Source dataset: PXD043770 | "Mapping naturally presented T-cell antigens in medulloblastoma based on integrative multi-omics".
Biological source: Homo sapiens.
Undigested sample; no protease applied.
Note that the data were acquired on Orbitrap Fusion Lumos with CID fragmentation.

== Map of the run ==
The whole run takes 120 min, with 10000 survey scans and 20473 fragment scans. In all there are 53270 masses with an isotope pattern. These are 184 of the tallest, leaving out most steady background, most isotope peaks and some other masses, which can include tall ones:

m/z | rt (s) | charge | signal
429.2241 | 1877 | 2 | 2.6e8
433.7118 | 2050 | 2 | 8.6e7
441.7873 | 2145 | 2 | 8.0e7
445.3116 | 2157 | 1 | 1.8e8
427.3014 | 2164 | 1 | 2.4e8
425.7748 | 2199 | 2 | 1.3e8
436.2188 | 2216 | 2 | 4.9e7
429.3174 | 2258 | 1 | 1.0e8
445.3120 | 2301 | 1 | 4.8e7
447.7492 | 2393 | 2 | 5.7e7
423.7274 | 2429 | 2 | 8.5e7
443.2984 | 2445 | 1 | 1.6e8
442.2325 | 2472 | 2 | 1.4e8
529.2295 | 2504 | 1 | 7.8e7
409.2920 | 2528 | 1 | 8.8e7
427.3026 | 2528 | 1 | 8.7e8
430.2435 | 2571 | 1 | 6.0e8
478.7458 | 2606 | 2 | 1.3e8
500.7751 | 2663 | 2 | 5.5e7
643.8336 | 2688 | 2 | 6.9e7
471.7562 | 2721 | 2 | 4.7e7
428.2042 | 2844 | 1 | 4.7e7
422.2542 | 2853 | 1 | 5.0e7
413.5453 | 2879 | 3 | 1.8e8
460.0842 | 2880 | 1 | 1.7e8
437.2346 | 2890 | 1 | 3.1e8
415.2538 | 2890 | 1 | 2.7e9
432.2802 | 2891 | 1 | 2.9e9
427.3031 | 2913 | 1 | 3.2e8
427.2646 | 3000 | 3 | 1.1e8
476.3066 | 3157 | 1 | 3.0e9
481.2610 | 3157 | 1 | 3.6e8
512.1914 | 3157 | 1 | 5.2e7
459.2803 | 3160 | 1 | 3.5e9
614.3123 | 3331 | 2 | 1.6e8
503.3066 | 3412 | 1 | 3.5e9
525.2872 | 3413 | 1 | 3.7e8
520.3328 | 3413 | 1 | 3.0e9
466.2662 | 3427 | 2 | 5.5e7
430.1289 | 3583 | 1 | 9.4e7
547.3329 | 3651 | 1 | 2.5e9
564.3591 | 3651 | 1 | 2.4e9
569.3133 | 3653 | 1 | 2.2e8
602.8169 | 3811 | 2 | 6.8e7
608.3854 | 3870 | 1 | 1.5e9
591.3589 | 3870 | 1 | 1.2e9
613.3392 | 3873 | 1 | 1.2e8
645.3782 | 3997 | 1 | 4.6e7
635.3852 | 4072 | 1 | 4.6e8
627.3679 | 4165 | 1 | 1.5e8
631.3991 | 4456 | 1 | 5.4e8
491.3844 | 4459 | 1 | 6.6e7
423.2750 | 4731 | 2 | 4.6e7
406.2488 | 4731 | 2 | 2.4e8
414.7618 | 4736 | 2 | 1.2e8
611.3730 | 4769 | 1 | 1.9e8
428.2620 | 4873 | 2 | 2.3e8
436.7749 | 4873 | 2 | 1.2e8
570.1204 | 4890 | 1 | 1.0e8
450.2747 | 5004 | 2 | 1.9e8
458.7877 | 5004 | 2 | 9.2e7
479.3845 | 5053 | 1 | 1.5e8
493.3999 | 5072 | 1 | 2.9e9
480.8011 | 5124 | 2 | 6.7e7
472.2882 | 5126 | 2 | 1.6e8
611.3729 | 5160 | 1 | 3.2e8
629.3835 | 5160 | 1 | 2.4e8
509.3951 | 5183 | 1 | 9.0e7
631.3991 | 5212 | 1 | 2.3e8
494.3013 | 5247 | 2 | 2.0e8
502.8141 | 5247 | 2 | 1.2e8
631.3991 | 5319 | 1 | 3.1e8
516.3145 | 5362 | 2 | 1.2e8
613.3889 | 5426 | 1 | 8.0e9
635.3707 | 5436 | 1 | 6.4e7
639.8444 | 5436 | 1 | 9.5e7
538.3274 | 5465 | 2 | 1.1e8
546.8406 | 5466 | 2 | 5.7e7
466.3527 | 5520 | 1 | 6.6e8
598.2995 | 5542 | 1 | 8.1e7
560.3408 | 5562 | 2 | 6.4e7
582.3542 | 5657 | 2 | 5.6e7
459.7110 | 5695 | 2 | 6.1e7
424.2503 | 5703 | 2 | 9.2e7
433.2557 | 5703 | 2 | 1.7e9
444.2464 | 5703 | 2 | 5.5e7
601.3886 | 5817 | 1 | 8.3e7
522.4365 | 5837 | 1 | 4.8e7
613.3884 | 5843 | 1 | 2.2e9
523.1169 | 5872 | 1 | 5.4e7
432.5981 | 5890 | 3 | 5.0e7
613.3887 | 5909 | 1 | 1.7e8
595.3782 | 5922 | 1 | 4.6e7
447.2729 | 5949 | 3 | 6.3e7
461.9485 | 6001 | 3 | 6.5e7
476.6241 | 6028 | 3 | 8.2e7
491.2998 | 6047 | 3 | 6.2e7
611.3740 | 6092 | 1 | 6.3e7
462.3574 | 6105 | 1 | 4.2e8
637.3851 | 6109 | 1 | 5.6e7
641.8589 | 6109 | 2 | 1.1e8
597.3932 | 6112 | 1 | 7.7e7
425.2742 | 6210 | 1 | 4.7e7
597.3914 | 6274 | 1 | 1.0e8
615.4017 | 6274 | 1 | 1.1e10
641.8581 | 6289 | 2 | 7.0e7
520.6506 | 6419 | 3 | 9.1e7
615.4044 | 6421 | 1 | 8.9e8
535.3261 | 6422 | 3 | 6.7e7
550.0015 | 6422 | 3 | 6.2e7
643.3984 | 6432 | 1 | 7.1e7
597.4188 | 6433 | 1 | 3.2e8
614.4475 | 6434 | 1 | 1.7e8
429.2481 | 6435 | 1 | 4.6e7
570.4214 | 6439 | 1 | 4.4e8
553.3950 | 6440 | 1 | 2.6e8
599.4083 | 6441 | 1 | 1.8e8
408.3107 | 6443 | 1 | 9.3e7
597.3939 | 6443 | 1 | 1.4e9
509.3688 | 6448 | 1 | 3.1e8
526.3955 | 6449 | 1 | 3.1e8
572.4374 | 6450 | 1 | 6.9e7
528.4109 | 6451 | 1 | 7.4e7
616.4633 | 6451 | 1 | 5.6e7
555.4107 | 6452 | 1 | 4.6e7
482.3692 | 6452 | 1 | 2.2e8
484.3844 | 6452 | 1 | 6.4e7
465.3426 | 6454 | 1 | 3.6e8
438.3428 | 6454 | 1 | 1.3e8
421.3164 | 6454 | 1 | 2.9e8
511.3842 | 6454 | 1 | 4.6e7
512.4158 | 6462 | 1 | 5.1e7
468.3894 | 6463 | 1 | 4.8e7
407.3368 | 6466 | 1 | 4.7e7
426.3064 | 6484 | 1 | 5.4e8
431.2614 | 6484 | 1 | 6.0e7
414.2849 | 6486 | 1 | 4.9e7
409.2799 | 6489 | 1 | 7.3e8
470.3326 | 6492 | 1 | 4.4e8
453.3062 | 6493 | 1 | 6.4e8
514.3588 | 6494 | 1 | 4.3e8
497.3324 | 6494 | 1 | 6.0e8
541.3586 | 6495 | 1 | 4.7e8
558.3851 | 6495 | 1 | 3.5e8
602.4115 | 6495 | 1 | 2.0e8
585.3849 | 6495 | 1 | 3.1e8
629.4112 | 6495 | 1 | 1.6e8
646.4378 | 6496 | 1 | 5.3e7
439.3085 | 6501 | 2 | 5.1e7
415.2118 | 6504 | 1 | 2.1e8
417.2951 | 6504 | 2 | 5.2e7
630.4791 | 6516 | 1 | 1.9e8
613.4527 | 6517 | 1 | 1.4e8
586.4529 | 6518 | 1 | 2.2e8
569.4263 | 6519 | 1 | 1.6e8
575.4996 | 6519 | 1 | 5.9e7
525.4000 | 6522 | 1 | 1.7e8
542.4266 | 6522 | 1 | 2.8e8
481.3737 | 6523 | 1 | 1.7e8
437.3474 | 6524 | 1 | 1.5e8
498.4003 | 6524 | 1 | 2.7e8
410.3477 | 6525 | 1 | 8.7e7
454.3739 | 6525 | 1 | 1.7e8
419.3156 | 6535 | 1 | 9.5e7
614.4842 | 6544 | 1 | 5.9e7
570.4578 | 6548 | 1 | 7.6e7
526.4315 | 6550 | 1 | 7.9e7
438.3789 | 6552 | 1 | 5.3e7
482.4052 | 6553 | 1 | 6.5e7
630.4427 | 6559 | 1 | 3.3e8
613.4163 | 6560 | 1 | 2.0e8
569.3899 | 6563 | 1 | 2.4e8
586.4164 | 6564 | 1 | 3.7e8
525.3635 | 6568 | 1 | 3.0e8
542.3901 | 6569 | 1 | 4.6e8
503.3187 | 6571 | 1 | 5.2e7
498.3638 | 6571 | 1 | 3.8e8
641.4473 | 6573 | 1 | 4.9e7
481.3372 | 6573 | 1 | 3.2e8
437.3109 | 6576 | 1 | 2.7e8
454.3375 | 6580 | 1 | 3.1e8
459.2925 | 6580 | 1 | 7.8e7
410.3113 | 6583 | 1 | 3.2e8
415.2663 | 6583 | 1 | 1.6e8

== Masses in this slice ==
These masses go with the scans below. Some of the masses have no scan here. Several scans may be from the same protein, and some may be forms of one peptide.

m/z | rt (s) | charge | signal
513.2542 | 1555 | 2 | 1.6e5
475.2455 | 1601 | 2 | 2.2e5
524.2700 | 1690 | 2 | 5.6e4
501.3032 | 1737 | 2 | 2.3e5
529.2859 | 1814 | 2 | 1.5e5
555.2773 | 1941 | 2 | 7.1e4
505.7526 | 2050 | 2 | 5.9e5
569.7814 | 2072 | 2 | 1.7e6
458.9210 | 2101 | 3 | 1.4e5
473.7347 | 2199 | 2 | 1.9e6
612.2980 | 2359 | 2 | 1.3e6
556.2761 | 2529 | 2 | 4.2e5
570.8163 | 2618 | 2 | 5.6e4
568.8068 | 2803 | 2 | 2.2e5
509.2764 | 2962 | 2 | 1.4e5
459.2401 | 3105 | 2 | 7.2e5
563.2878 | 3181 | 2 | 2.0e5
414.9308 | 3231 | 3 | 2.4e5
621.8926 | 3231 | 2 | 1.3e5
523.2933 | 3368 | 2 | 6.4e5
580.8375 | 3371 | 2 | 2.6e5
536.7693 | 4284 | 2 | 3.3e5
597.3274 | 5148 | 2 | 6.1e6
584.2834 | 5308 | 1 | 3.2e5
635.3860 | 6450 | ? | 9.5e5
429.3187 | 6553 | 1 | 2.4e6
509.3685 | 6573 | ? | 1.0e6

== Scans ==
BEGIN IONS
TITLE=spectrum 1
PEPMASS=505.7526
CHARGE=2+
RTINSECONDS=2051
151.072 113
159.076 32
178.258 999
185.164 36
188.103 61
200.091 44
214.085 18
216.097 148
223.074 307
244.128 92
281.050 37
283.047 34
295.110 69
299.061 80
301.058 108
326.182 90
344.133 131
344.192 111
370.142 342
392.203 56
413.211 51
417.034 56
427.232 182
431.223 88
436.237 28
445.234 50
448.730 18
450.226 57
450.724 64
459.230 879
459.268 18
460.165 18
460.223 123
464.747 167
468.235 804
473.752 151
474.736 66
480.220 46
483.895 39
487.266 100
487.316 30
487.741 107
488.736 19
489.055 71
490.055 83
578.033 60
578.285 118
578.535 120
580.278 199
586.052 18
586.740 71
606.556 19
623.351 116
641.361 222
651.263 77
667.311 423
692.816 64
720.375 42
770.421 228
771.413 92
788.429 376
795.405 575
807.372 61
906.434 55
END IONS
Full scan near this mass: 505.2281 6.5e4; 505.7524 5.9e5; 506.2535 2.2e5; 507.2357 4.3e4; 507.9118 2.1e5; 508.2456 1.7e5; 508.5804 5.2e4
ID: NTKSPLFM[Oxidation]G
How sure: very strong
Peak labels:
  159.076 y2-CH4SO
  188.103 a2
  216.097 b2
  223.074 y2
  295.110 int FM[Oxidation]
  326.182 b3-H2O
  344.192 b3
  370.142 y3
  413.211 b4-H2O
  431.223 b4
  448.730 y8^2+
  459.230 b8-H2O^2+
  468.235 b8^2+
  473.752 prec-CH4SO^2+
  580.278 y5
  623.351 b6-H2O
  641.361 b6
  667.311 y6
  770.421 b7-H2O
  788.429 b7
  795.405 y7

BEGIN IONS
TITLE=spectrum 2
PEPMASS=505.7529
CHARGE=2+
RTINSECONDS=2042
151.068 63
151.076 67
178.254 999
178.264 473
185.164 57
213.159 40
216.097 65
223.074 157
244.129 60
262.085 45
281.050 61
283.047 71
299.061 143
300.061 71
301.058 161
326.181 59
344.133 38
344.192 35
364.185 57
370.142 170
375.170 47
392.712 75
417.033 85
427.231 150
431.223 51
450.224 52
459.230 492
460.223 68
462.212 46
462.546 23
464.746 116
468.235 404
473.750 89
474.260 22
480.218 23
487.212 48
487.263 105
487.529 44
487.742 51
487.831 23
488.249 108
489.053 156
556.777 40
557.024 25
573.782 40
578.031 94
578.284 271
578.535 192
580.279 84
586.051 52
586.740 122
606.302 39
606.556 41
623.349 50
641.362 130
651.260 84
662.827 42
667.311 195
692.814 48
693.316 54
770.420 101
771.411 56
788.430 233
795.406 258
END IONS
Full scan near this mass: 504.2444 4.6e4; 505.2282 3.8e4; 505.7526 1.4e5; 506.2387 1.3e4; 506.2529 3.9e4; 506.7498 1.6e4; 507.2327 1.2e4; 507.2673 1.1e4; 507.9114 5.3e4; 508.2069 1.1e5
The same precursor as scan 1 and at about the same time. Recurring here: scan 1's b6, b7, b8^2+, y2, y3, y5, y6 and y7.
ID: NTKSPLFM[Oxidation]G
How sure: very strong
Peak labels:
  216.097 b2
  223.074 y2
  326.181 b3-H2O
  344.192 b3
  370.142 y3
  431.223 b4
  459.230 b8-H2O^2+
  468.235 b8^2+
  473.750 prec-CH4SO^2+
  580.279 y5
  623.349 b6-H2O
  641.362 b6
  667.311 y6
  770.420 b7-H2O
  788.430 b7
  795.406 y7

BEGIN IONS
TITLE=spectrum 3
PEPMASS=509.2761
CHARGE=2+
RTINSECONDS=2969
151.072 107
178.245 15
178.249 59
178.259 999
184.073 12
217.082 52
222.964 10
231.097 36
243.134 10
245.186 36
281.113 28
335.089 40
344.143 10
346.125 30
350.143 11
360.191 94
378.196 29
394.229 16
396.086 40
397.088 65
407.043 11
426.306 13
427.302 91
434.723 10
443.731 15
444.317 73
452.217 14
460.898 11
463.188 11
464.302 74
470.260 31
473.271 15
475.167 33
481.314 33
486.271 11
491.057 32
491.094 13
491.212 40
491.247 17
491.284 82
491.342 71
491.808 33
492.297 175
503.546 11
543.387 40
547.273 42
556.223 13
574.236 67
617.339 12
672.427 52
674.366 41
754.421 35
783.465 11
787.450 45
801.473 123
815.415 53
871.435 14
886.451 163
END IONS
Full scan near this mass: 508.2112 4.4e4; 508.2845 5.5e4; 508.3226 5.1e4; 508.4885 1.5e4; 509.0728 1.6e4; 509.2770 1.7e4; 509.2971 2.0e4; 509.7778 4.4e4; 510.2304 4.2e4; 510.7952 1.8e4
ID: SEEEVKLAL
How sure: very strong
Peak labels:
  217.082 b2
  346.125 b3
  426.306 y4-H2O
  434.723 b8-H2O^2+
  443.731 b8^2+
  444.317 y4
  475.167 b4
  543.387 y5
  556.223 b5-H2O
  574.236 b5
  672.427 y6
  783.465 y7-H2O
  801.473 y7
  815.415 b7
  886.451 b8

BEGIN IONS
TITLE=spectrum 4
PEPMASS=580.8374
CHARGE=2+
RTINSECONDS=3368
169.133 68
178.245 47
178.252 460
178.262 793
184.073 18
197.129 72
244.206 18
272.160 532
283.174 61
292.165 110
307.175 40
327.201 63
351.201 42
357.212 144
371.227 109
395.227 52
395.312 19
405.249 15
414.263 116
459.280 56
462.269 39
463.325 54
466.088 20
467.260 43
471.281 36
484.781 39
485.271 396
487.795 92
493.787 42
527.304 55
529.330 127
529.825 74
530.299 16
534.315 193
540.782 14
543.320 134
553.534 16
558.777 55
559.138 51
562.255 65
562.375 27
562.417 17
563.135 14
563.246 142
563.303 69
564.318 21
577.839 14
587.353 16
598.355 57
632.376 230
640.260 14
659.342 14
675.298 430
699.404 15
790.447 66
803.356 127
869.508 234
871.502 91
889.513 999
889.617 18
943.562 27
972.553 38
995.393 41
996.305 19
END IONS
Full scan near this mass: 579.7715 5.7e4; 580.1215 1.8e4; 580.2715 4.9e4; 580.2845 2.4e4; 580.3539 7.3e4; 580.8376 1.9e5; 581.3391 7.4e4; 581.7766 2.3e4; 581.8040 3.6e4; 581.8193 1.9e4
ID: YKIGGIGTVPVG
How sure: very strong
Peak labels:
  169.133 int VP-CO
  197.129 int VP
  272.160 y3
  292.165 b2
  371.227 y4
  405.249 b3
  462.269 b4
  484.781 b10-H2O^2+
  485.271 b10-NH3^2+
  493.787 b10^2+
  534.315 b11-H2O^2+
  543.320 b11^2+
  632.376 b6
  699.404 y8
  790.447 b8
  869.508 y10
  871.502 b9-H2O
  889.513 b9

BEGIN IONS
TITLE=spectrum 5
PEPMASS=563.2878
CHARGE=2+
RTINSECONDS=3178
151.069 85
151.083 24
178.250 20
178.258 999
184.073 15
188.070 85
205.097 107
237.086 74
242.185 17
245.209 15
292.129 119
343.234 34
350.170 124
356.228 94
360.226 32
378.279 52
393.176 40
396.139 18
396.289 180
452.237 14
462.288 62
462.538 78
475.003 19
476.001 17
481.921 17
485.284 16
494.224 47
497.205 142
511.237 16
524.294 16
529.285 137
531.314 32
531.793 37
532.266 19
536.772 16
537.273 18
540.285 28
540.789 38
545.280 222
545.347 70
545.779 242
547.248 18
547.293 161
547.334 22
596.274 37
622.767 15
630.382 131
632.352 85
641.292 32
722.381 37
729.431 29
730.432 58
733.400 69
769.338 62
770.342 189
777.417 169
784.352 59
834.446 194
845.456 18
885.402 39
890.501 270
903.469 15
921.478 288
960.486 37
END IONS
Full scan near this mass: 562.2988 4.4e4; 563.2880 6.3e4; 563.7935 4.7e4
ID: RITNFTTSW
How sure: very strong
Peak labels:
  205.097 y1
  292.129 y2
  393.176 y3
  452.237 b8-H2O^2+
  485.284 b4
  494.224 y4
  632.352 b5
  641.292 y5
  733.400 b6
  834.446 b7
  903.469 b8-H2O
  921.478 b8

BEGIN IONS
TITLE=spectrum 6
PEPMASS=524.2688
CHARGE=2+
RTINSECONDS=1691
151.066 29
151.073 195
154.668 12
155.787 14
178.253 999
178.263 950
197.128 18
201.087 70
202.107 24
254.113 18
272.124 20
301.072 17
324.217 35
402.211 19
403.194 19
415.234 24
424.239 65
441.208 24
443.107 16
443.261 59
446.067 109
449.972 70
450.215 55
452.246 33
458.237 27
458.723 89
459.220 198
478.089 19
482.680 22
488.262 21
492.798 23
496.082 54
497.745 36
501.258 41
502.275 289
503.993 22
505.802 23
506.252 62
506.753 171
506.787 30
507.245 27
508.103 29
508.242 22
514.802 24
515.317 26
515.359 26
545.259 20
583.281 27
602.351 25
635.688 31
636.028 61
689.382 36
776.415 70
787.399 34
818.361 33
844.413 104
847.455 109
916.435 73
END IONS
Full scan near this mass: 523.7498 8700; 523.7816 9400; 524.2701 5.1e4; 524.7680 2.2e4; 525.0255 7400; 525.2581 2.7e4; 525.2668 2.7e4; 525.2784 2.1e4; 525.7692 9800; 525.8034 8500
ID: AEASSVKNEL
How sure: strong
Peak labels:
  201.087 b2
  254.113 b3-H2O
  272.124 b3
  458.723 b9^2+
  545.259 b6
  602.351 y5
  689.382 y6
  776.415 y7
  787.399 b8
  847.455 y8
  916.435 b9

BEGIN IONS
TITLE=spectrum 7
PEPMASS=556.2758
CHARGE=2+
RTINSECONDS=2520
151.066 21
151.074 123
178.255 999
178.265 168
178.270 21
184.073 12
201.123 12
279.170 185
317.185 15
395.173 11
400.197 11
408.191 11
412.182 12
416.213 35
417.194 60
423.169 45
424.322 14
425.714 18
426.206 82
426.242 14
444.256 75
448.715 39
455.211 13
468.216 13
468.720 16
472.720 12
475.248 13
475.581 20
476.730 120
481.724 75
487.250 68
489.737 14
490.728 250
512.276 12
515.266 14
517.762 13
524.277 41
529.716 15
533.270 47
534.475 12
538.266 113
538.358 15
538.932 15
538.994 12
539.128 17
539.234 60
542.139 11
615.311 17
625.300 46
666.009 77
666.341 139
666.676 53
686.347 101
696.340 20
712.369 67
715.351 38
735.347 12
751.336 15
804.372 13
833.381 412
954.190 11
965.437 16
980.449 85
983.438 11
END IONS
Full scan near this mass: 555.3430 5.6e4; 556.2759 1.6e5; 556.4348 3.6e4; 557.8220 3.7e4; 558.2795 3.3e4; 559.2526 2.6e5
ID: KGTEAAGAM[Oxidation]FL
How sure: very strong
Peak labels:
  279.170 y2
  408.191 b9-H2O^2+
  416.213 b4
  417.194 b9^2+
  423.169 int GAM[Oxidation]F
  426.206 y3
  481.724 b10-H2O^2+
  487.250 b5
  490.728 b10^2+
  524.277 prec-CH4SO^2+
  615.311 b7
  625.300 y6
  686.347 b8
  696.340 y7
  833.381 b9
  965.437 y10-H2O
  980.449 b10

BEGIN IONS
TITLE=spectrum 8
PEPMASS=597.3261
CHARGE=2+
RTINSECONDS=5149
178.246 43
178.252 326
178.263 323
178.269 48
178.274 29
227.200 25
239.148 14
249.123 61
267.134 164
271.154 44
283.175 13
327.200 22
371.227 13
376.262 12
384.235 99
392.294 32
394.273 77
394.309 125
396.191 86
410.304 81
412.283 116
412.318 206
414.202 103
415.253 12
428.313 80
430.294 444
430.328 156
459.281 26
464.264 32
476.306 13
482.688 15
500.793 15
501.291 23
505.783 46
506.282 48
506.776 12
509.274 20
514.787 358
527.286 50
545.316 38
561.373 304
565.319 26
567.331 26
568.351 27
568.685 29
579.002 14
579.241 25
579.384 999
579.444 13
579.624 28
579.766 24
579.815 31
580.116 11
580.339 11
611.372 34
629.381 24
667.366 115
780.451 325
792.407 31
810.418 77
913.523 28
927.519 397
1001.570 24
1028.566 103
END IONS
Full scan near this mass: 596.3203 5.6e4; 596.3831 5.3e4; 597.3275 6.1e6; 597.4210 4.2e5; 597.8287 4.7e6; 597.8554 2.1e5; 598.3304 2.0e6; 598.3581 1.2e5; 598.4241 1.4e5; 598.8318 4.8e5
ID: RNLPWLFTF
How sure: very strong
Peak labels:
  249.123 y2-H2O
  267.134 y2
  271.154 b2
  384.235 b3
  396.191 y3-H2O
  414.202 y3
  464.264 b7^2+
  505.783 b8-H2O^2+
  506.282 b8-H2O^2+ 13C
  509.274 y4-H2O
  514.787 b8^2+
  527.286 y4
  667.366 b5
  780.451 b6
  792.407 y6-H2O
  810.418 y6
  927.519 b7
  1028.566 b8

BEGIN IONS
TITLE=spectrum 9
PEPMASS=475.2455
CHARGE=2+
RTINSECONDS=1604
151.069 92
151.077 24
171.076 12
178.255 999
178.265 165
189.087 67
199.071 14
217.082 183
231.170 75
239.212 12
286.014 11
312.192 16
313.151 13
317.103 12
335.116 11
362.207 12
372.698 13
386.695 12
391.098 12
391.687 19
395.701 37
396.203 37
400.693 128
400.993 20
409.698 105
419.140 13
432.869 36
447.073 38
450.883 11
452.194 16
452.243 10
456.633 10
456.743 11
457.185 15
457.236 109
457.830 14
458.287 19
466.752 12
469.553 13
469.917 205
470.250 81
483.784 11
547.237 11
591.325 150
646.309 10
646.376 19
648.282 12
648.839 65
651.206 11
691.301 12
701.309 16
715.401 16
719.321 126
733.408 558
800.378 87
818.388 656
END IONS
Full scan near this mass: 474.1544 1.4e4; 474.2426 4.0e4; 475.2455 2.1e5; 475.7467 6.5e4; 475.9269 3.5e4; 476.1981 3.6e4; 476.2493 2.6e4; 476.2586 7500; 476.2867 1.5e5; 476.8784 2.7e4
ID: SESDKTAVL
How sure: very strong
Peak labels:
  189.087 a2
  199.071 b2-H2O
  217.082 b2
  231.170 y2
  400.693 b8-H2O^2+
  409.698 b8^2+
  419.140 b4
  547.237 b5
  646.376 y6
  648.282 b6
  701.309 b7-H2O
  715.401 y7-H2O
  719.321 b7
  733.408 y7
  800.378 b8-H2O
  818.388 b8

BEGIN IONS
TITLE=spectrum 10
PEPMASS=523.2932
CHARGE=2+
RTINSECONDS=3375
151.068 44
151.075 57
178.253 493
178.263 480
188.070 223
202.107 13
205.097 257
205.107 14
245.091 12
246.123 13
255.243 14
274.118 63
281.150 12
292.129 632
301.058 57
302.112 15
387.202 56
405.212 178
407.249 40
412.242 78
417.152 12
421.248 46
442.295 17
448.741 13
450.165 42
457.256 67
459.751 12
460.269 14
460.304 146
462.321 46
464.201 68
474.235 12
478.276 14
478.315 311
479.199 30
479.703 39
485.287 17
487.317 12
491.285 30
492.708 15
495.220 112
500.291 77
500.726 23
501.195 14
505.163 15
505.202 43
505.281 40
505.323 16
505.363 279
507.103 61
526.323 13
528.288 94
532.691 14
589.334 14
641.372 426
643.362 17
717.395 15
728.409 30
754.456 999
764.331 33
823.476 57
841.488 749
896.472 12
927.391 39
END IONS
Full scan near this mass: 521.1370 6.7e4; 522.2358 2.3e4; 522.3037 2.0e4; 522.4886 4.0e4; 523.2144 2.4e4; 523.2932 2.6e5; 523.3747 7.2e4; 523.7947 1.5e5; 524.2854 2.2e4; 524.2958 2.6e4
ID: ATRGAALLSW
How sure: very strong
Peak labels:
  205.097 y1
  274.118 y2-H2O
  292.129 y2
  387.202 y3-H2O
  405.212 y3
  412.242 b9-H2O^2+
  421.248 b9^2+
  500.291 y4-H2O
  528.288 b6
  589.334 y5
  641.372 b7
  717.395 y7
  754.456 b8
  823.476 b9-H2O
  841.488 b9

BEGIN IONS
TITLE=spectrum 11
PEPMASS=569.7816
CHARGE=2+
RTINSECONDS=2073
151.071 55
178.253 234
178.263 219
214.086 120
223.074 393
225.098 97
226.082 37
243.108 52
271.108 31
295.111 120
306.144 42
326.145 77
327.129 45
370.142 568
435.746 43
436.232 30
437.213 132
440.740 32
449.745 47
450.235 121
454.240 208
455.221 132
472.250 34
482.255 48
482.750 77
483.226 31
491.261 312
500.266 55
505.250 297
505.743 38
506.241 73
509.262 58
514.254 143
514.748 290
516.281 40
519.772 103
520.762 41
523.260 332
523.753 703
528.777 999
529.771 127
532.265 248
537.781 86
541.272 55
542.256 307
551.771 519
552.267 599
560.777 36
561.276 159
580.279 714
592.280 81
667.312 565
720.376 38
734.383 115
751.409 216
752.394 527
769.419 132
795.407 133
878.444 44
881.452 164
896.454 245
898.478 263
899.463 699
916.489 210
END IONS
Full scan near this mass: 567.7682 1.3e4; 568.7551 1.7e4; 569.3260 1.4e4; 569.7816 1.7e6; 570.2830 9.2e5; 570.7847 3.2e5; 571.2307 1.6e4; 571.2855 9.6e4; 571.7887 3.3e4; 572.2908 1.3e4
Relative to scan 2, this peptide measures about 128.06 Da heavier. Shared peaks include that scan's y2, y3, y5, y6 and y7. Shifted by that mass, divided by the ion's charge: that scan's b3 to 472.250 (b4 here), b6 to 769.419 (b7 here), b7 to 916.489 (b8 here), b8^2+ to 532.265 (b9^2+ here).
ID: QNTKSPLFM[Oxidation]G
How sure: very strong
Peak labels:
  223.074 y2
  225.098 b2-H2O
  226.082 b2-NH3
  243.108 b2
  295.111 int FM[Oxidation]
  306.144 y3-CH4SO
  326.145 b3-H2O
  327.129 b3-NH3
  370.142 y3
  449.745 b8-H2O^2+
  450.235 b8-NH3^2+
  454.240 b4-H2O
  455.221 b4-NH3
  472.250 b4
  483.226 y4
  505.250 int PLFM[Oxidation]
  516.281 y5-CH4SO
  523.260 b9-H2O^2+
  523.753 b9-NH3^2+
  532.265 b9^2+
  537.781 prec-CH4SO^2+
  541.272 b5-H2O
  542.256 b5-NH3
  560.777 prec-H2O^2+
  580.279 y5
  667.312 y6
  751.409 b7-H2O
  752.394 b7-NH3
  769.419 b7
  795.407 y7
  878.444 y8-H2O
  896.454 y8
  898.478 b8-H2O
  899.463 b8-NH3
  916.489 b8

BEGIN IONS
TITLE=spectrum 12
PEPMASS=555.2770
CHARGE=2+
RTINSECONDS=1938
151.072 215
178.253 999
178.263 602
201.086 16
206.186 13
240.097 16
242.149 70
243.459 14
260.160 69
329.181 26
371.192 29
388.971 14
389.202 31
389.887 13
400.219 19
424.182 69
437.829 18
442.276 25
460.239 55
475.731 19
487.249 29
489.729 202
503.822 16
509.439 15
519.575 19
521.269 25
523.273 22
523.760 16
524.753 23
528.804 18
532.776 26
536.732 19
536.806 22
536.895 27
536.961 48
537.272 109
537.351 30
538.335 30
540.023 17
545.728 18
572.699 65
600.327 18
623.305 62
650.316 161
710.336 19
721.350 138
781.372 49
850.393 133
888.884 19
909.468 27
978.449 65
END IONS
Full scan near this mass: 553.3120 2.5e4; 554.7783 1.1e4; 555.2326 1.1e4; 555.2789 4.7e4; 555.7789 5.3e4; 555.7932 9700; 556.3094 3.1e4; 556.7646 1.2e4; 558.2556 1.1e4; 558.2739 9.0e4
ID: AEKASYAEQL
How sure: very strong
Peak labels:
  201.086 b2
  242.149 y2-H2O
  260.160 y2
  329.181 b3
  371.192 y3-H2O
  389.202 y3
  400.219 b4
  460.239 y4
  487.249 b5
  489.729 b9^2+
  623.305 y5
  650.316 b6
  710.336 y6
  721.350 b7
  781.372 y7
  850.393 b8
  909.468 y8
  978.449 b9

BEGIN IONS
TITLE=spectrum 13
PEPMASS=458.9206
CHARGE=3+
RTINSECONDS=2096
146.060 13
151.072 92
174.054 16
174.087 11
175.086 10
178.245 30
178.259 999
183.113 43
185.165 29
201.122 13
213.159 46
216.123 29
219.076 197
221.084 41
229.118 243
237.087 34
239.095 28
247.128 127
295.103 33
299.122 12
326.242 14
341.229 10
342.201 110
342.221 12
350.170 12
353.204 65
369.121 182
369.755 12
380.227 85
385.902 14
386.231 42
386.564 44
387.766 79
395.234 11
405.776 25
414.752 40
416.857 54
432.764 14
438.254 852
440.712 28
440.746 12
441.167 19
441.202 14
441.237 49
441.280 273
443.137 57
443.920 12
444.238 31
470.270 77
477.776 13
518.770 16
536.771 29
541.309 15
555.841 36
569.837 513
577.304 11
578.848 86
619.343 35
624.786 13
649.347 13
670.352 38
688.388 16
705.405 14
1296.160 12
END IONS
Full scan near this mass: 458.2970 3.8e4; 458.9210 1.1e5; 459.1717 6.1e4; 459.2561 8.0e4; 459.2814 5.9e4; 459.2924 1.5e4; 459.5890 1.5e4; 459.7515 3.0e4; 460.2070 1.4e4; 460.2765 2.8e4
ID: none found

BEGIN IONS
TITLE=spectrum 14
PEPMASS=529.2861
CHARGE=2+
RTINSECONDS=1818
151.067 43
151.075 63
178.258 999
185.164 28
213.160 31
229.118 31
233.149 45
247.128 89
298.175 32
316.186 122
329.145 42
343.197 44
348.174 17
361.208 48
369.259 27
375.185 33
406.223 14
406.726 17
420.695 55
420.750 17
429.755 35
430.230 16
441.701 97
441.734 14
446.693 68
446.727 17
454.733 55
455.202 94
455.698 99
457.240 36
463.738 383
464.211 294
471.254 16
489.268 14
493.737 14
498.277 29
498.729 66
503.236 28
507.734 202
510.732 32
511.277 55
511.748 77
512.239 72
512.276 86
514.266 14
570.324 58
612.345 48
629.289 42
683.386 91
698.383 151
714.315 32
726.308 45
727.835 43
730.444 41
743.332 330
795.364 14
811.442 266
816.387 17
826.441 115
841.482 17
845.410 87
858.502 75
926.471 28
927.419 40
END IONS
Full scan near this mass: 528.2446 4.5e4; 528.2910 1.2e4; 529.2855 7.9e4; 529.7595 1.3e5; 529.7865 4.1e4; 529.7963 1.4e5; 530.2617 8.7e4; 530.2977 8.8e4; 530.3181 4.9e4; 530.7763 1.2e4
ID: LVRQDAQDL
How sure: very strong
Peak labels:
  185.164 a2
  213.160 b2
  229.118 y2-H2O
  247.128 y2
  369.259 b3
  375.185 y3
  406.223 b7^2+
  454.733 b8-H2O^2+
  463.738 b8^2+
  612.345 b5
  683.386 b6
  811.442 b7
  845.410 y7
  926.471 b8
Probable second peptide in the scan: AEQKLQQTL [z=2] - y2 233.149, b3 329.145, y3 361.208, b4 457.240, y4 489.268, b5 570.324, b6 698.383, y6 730.444, b7 826.441, y7 858.502

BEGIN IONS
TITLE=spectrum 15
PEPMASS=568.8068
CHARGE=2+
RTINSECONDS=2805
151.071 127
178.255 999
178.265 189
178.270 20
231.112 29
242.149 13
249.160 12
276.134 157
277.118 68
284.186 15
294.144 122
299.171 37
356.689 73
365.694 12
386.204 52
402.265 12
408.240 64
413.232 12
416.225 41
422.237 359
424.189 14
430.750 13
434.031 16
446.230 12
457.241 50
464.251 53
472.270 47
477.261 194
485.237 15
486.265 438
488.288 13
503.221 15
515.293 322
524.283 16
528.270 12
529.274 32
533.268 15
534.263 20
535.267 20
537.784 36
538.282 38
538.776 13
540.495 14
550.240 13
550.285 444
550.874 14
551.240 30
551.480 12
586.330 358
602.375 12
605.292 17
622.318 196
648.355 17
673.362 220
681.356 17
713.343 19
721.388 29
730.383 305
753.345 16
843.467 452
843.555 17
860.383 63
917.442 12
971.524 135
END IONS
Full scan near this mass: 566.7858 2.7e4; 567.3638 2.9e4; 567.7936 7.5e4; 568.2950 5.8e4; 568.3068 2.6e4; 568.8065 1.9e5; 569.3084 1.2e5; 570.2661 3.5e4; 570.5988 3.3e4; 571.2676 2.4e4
ID: RTSAVASGLQF
How sure: very strong
Peak labels:
  242.149 int LQ
  276.134 y2-H2O
  277.118 y2-NH3
  294.144 y2
  299.171 int GLQ
  356.689 b8-H2O^2+
  365.694 b8^2+
  386.204 int SGLQ
  413.232 b9-H2O^2+
  416.225 b4
  422.237 b9^2+
  464.251 y4
  477.261 b10-H2O^2+
  486.265 b10^2+
  515.293 b5
  533.268 y5-H2O
  586.330 b6
  605.292 y6-NH3
  622.318 y6
  673.362 b7
  721.388 y7
  730.383 b8
  843.467 b9
  971.524 b10

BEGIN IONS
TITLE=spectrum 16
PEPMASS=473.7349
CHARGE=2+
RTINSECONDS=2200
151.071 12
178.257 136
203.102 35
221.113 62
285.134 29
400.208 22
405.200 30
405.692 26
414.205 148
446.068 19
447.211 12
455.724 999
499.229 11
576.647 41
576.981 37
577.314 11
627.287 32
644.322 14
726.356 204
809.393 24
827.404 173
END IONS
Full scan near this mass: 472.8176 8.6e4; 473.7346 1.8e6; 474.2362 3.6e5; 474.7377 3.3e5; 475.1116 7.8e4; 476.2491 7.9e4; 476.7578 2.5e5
ID: FHVDQVTT
How sure: very strong
Peak labels:
  203.102 y2-H2O
  221.113 y2
  285.134 b2
  405.200 b7-H2O^2+
  405.692 b7-NH3^2+
  414.205 b7^2+
  499.229 b4
  627.287 b5
  644.322 y6-H2O
  726.356 b6
  809.393 b7-H2O
  827.404 b7

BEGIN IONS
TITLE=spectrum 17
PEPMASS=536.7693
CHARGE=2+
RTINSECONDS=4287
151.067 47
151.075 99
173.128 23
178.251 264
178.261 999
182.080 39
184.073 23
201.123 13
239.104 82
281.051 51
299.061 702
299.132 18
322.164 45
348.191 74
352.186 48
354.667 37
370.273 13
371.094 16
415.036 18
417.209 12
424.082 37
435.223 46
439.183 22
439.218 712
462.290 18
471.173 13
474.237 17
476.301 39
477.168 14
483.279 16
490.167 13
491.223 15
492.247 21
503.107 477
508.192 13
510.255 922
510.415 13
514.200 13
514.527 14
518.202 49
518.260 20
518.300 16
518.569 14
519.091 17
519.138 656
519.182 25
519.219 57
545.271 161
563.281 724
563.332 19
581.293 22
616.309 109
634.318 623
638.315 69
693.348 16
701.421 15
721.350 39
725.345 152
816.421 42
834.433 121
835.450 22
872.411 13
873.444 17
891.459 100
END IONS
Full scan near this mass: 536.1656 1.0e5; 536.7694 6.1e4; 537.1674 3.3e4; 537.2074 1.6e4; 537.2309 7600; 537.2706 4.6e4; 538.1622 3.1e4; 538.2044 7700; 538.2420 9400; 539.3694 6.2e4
ID: SIFSGAASLGY
How sure: very strong
Peak labels:
  173.128 a2
  182.080 y1
  201.123 b2
  239.104 y2
  348.191 b3
  352.186 y3
  417.209 b4-H2O
  435.223 b4
  439.218 y4
  474.237 b5-H2O
  492.247 b5
  510.255 y5
  545.271 b6-H2O
  563.281 b6
  581.293 y6
  616.309 b7-H2O
  634.318 b7
  638.315 y7
  721.350 b8
  725.345 y8
  816.421 b9-H2O
  834.433 b9
  872.411 y9
  873.444 b10-H2O
  891.459 b10

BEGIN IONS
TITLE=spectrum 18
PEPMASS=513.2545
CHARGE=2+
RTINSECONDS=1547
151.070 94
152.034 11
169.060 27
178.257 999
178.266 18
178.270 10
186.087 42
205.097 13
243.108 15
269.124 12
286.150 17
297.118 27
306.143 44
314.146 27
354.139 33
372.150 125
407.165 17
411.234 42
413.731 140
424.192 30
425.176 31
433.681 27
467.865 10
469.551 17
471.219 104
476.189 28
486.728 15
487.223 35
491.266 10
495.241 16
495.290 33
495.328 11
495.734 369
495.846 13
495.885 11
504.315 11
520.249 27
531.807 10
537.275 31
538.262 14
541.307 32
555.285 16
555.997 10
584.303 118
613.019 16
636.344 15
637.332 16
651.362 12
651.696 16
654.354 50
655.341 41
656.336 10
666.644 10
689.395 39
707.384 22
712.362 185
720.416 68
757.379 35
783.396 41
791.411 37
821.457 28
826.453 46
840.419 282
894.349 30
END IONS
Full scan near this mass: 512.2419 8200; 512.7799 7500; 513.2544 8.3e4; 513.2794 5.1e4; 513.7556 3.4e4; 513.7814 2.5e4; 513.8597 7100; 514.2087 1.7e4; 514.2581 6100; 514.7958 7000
ID: GQGAGALVHSE
How sure: very strong
Peak labels:
  169.060 b2-NH3
  186.087 b2
  243.108 b3
  286.150 a4
  297.118 b4-NH3
  314.146 b4
  354.139 b5-NH3
  372.150 y3
  424.192 b6-H2O
  425.176 b6-NH3
  471.219 y4
  537.275 b7-H2O
  538.262 b7-NH3
  555.285 b7
  584.303 y5
  636.344 b8-H2O
  637.332 b8-NH3
  654.354 b8
  655.341 y6
  712.362 y7
  783.396 y8
  791.411 b9
  840.419 y9
Probable second peptide in the scan: AQHGKVVTW [z=2] - y1 205.097, y2 306.143, y6 689.395, b7 720.416, b8 821.457, y7 826.453

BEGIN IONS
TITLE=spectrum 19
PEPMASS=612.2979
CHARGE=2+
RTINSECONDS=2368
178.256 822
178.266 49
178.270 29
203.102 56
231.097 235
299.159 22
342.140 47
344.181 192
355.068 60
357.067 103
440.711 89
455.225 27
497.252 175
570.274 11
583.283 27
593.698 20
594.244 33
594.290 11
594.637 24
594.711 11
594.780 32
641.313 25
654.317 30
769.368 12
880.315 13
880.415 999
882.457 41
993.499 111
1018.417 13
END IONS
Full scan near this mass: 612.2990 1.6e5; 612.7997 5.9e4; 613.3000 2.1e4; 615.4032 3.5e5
ID: TEIPEAQIHEG
How sure: very strong
Peak labels:
  203.102 a2
  231.097 b2
  342.140 y3
  344.181 b3
  440.711 y8^2+
  455.225 y4
  497.252 y9^2+
  570.274 b5
  583.283 y5
  641.313 b6
  654.317 y6
  769.368 b7
  880.415 y8
  882.457 b8
  993.499 y9

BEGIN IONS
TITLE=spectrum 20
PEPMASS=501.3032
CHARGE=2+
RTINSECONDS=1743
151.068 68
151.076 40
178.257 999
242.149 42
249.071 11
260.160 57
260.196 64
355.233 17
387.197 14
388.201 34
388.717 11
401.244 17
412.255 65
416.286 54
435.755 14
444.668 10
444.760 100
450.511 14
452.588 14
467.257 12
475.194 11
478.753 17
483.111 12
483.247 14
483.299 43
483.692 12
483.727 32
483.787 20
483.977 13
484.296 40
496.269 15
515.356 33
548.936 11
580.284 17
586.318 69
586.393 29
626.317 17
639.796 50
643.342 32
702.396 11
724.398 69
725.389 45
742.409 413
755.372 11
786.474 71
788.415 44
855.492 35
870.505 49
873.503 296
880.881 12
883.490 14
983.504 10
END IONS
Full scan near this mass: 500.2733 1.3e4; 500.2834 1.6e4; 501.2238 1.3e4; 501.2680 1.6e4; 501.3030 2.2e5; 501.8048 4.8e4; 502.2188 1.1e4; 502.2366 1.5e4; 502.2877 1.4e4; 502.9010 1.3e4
ID: KSAEAVGVKI
How sure: very strong
Peak labels:
  260.196 y2
  416.286 y4
  435.755 b9^2+
  515.356 y5
  586.318 b6
  586.393 y6
  626.317 b7-NH3
  643.342 b7
  724.398 b8-H2O
  725.389 b8-NH3
  742.409 b8
  786.474 y8
  855.492 y9-H2O
  870.505 b9
  873.503 y9

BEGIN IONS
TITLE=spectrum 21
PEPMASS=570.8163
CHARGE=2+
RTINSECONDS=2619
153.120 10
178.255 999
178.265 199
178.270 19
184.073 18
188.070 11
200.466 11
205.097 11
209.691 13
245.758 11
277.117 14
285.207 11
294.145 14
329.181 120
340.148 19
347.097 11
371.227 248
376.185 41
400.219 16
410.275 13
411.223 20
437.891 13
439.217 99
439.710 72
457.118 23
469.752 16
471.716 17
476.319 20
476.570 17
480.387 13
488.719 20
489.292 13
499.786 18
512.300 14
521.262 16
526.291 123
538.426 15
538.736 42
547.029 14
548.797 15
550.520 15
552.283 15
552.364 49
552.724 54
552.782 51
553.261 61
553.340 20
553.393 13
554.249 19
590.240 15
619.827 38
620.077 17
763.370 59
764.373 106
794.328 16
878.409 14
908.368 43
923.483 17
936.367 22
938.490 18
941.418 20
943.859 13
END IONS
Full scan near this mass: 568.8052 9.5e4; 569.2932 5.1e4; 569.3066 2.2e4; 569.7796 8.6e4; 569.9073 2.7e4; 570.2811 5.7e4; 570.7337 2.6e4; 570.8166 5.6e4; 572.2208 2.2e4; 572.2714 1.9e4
ID: no peptide assigned

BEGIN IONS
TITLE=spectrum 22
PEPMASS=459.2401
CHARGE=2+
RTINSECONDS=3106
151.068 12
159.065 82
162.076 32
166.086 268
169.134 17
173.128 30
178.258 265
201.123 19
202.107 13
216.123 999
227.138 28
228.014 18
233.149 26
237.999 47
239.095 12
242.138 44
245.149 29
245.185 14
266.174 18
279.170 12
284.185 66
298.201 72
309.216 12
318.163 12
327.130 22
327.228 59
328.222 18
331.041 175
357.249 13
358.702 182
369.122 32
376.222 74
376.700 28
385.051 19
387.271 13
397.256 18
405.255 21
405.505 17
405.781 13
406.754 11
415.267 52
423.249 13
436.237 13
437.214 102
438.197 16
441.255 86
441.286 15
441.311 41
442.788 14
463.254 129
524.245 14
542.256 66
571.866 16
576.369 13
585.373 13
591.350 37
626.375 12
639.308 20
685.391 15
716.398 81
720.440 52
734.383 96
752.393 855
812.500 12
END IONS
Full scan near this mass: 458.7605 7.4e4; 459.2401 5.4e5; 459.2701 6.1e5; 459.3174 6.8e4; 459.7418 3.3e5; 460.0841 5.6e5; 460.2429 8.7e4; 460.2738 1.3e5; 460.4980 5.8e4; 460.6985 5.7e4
ID: [Gln->pyro-Glu]-QNTKSPLF
How sure: very strong
Peak labels:
  166.086 y1
  279.170 y2
  327.130 b3
  376.222 y3
  376.700 b7^2+
  437.214 b4-H2O
  438.197 b4-NH3
  463.254 y4
  524.245 b5-H2O
  542.256 b5
  591.350 y5
  639.308 b6
  734.383 b7-H2O
  752.393 b7

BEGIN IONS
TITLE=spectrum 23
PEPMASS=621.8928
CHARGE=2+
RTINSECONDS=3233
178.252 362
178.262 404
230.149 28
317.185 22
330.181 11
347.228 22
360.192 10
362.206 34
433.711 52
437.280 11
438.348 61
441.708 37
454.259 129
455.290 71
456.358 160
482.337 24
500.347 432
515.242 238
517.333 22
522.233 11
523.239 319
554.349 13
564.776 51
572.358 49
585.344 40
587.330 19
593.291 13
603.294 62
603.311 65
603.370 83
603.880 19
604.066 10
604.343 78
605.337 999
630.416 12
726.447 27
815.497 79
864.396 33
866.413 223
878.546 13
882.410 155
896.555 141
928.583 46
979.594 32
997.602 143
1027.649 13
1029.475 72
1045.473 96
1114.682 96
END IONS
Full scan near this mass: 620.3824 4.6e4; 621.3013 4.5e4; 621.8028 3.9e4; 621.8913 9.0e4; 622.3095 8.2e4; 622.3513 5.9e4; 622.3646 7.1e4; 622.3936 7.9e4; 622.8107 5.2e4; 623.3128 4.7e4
ID: KSVLGQLGITKV
How sure: strong
Peak labels:
  347.228 y3
  517.333 y5
  554.349 b11-H2O^2+
  630.416 y6
  726.447 b7
  815.497 y8
  878.546 b9-H2O
  896.555 b9
  928.583 y9
  979.594 b10-H2O
  997.602 b10
  1027.649 y10
  1114.682 y11

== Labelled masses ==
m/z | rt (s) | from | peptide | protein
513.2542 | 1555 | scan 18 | GQGAGALVHSE | CSRP1
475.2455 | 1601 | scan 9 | SESDKTAVL | TACC1
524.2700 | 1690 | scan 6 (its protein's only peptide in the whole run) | AEASSVKNEL | CHD7 (rests on one peptide)
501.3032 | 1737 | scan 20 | KSAEAVGVKI | RPA1
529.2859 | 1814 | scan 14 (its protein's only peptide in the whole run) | LVRQDAQDL | ANXA4 (rests on one peptide)
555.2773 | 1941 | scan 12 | AEKASYAEQL | NUMA1
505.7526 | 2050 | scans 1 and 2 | NTKSPLFM[Oxidation]G | SERPINA1
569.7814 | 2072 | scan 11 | QNTKSPLFM[Oxidation]G | SERPINA1
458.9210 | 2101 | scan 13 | unknown | -
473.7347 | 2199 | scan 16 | FHVDQVTT | SERPINA1
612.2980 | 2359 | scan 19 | TEIPEAQIHEG | SERPINA1
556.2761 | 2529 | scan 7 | KGTEAAGAM[Oxidation]FL | SERPINA1
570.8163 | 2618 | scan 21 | unknown | -
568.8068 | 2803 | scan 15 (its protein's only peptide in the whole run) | RTSAVASGLQF | WDFY2 (rests on one peptide)
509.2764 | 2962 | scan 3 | SEEEVKLAL | HNRNPH2
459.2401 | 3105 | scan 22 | [Gln->pyro-Glu]-QNTKSPLF | SERPINA1
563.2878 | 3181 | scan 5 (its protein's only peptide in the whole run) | RITNFTTSW | EHBP1L1 (rests on one peptide)
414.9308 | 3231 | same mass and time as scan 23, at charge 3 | KSVLGQLGITKV | SERPINA1
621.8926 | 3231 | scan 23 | KSVLGQLGITKV | SERPINA1
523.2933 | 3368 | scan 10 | ATRGAALLSW | NUMA1
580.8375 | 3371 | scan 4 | YKIGGIGTVPVG | EEF1A1 (or a close relative)
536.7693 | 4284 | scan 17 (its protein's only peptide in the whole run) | SIFSGAASLGY | APBB1IP (rests on one peptide)
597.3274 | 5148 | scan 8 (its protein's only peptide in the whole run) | RNLPWLFTF | EPB41L2 (rests on one peptide)
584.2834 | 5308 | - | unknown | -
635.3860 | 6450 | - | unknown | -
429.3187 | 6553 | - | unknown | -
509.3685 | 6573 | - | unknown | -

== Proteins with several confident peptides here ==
- Scans 1, 2, 7, 11, 16, 19, 22 and 23: 7 peptides of Alpha-1-antitrypsin (SERPINA1, P01009). These scans cover residues 109-119, 232-239, 324-335, 367-377 and 401-410 of its 418 residues.
- Scans 10 and 12: 2 peptides of Nuclear mitotic apparatus protein 1 (NUMA1, Q14980). These scans cover residues 5-14 and 1428-1437 of its 2115 residues.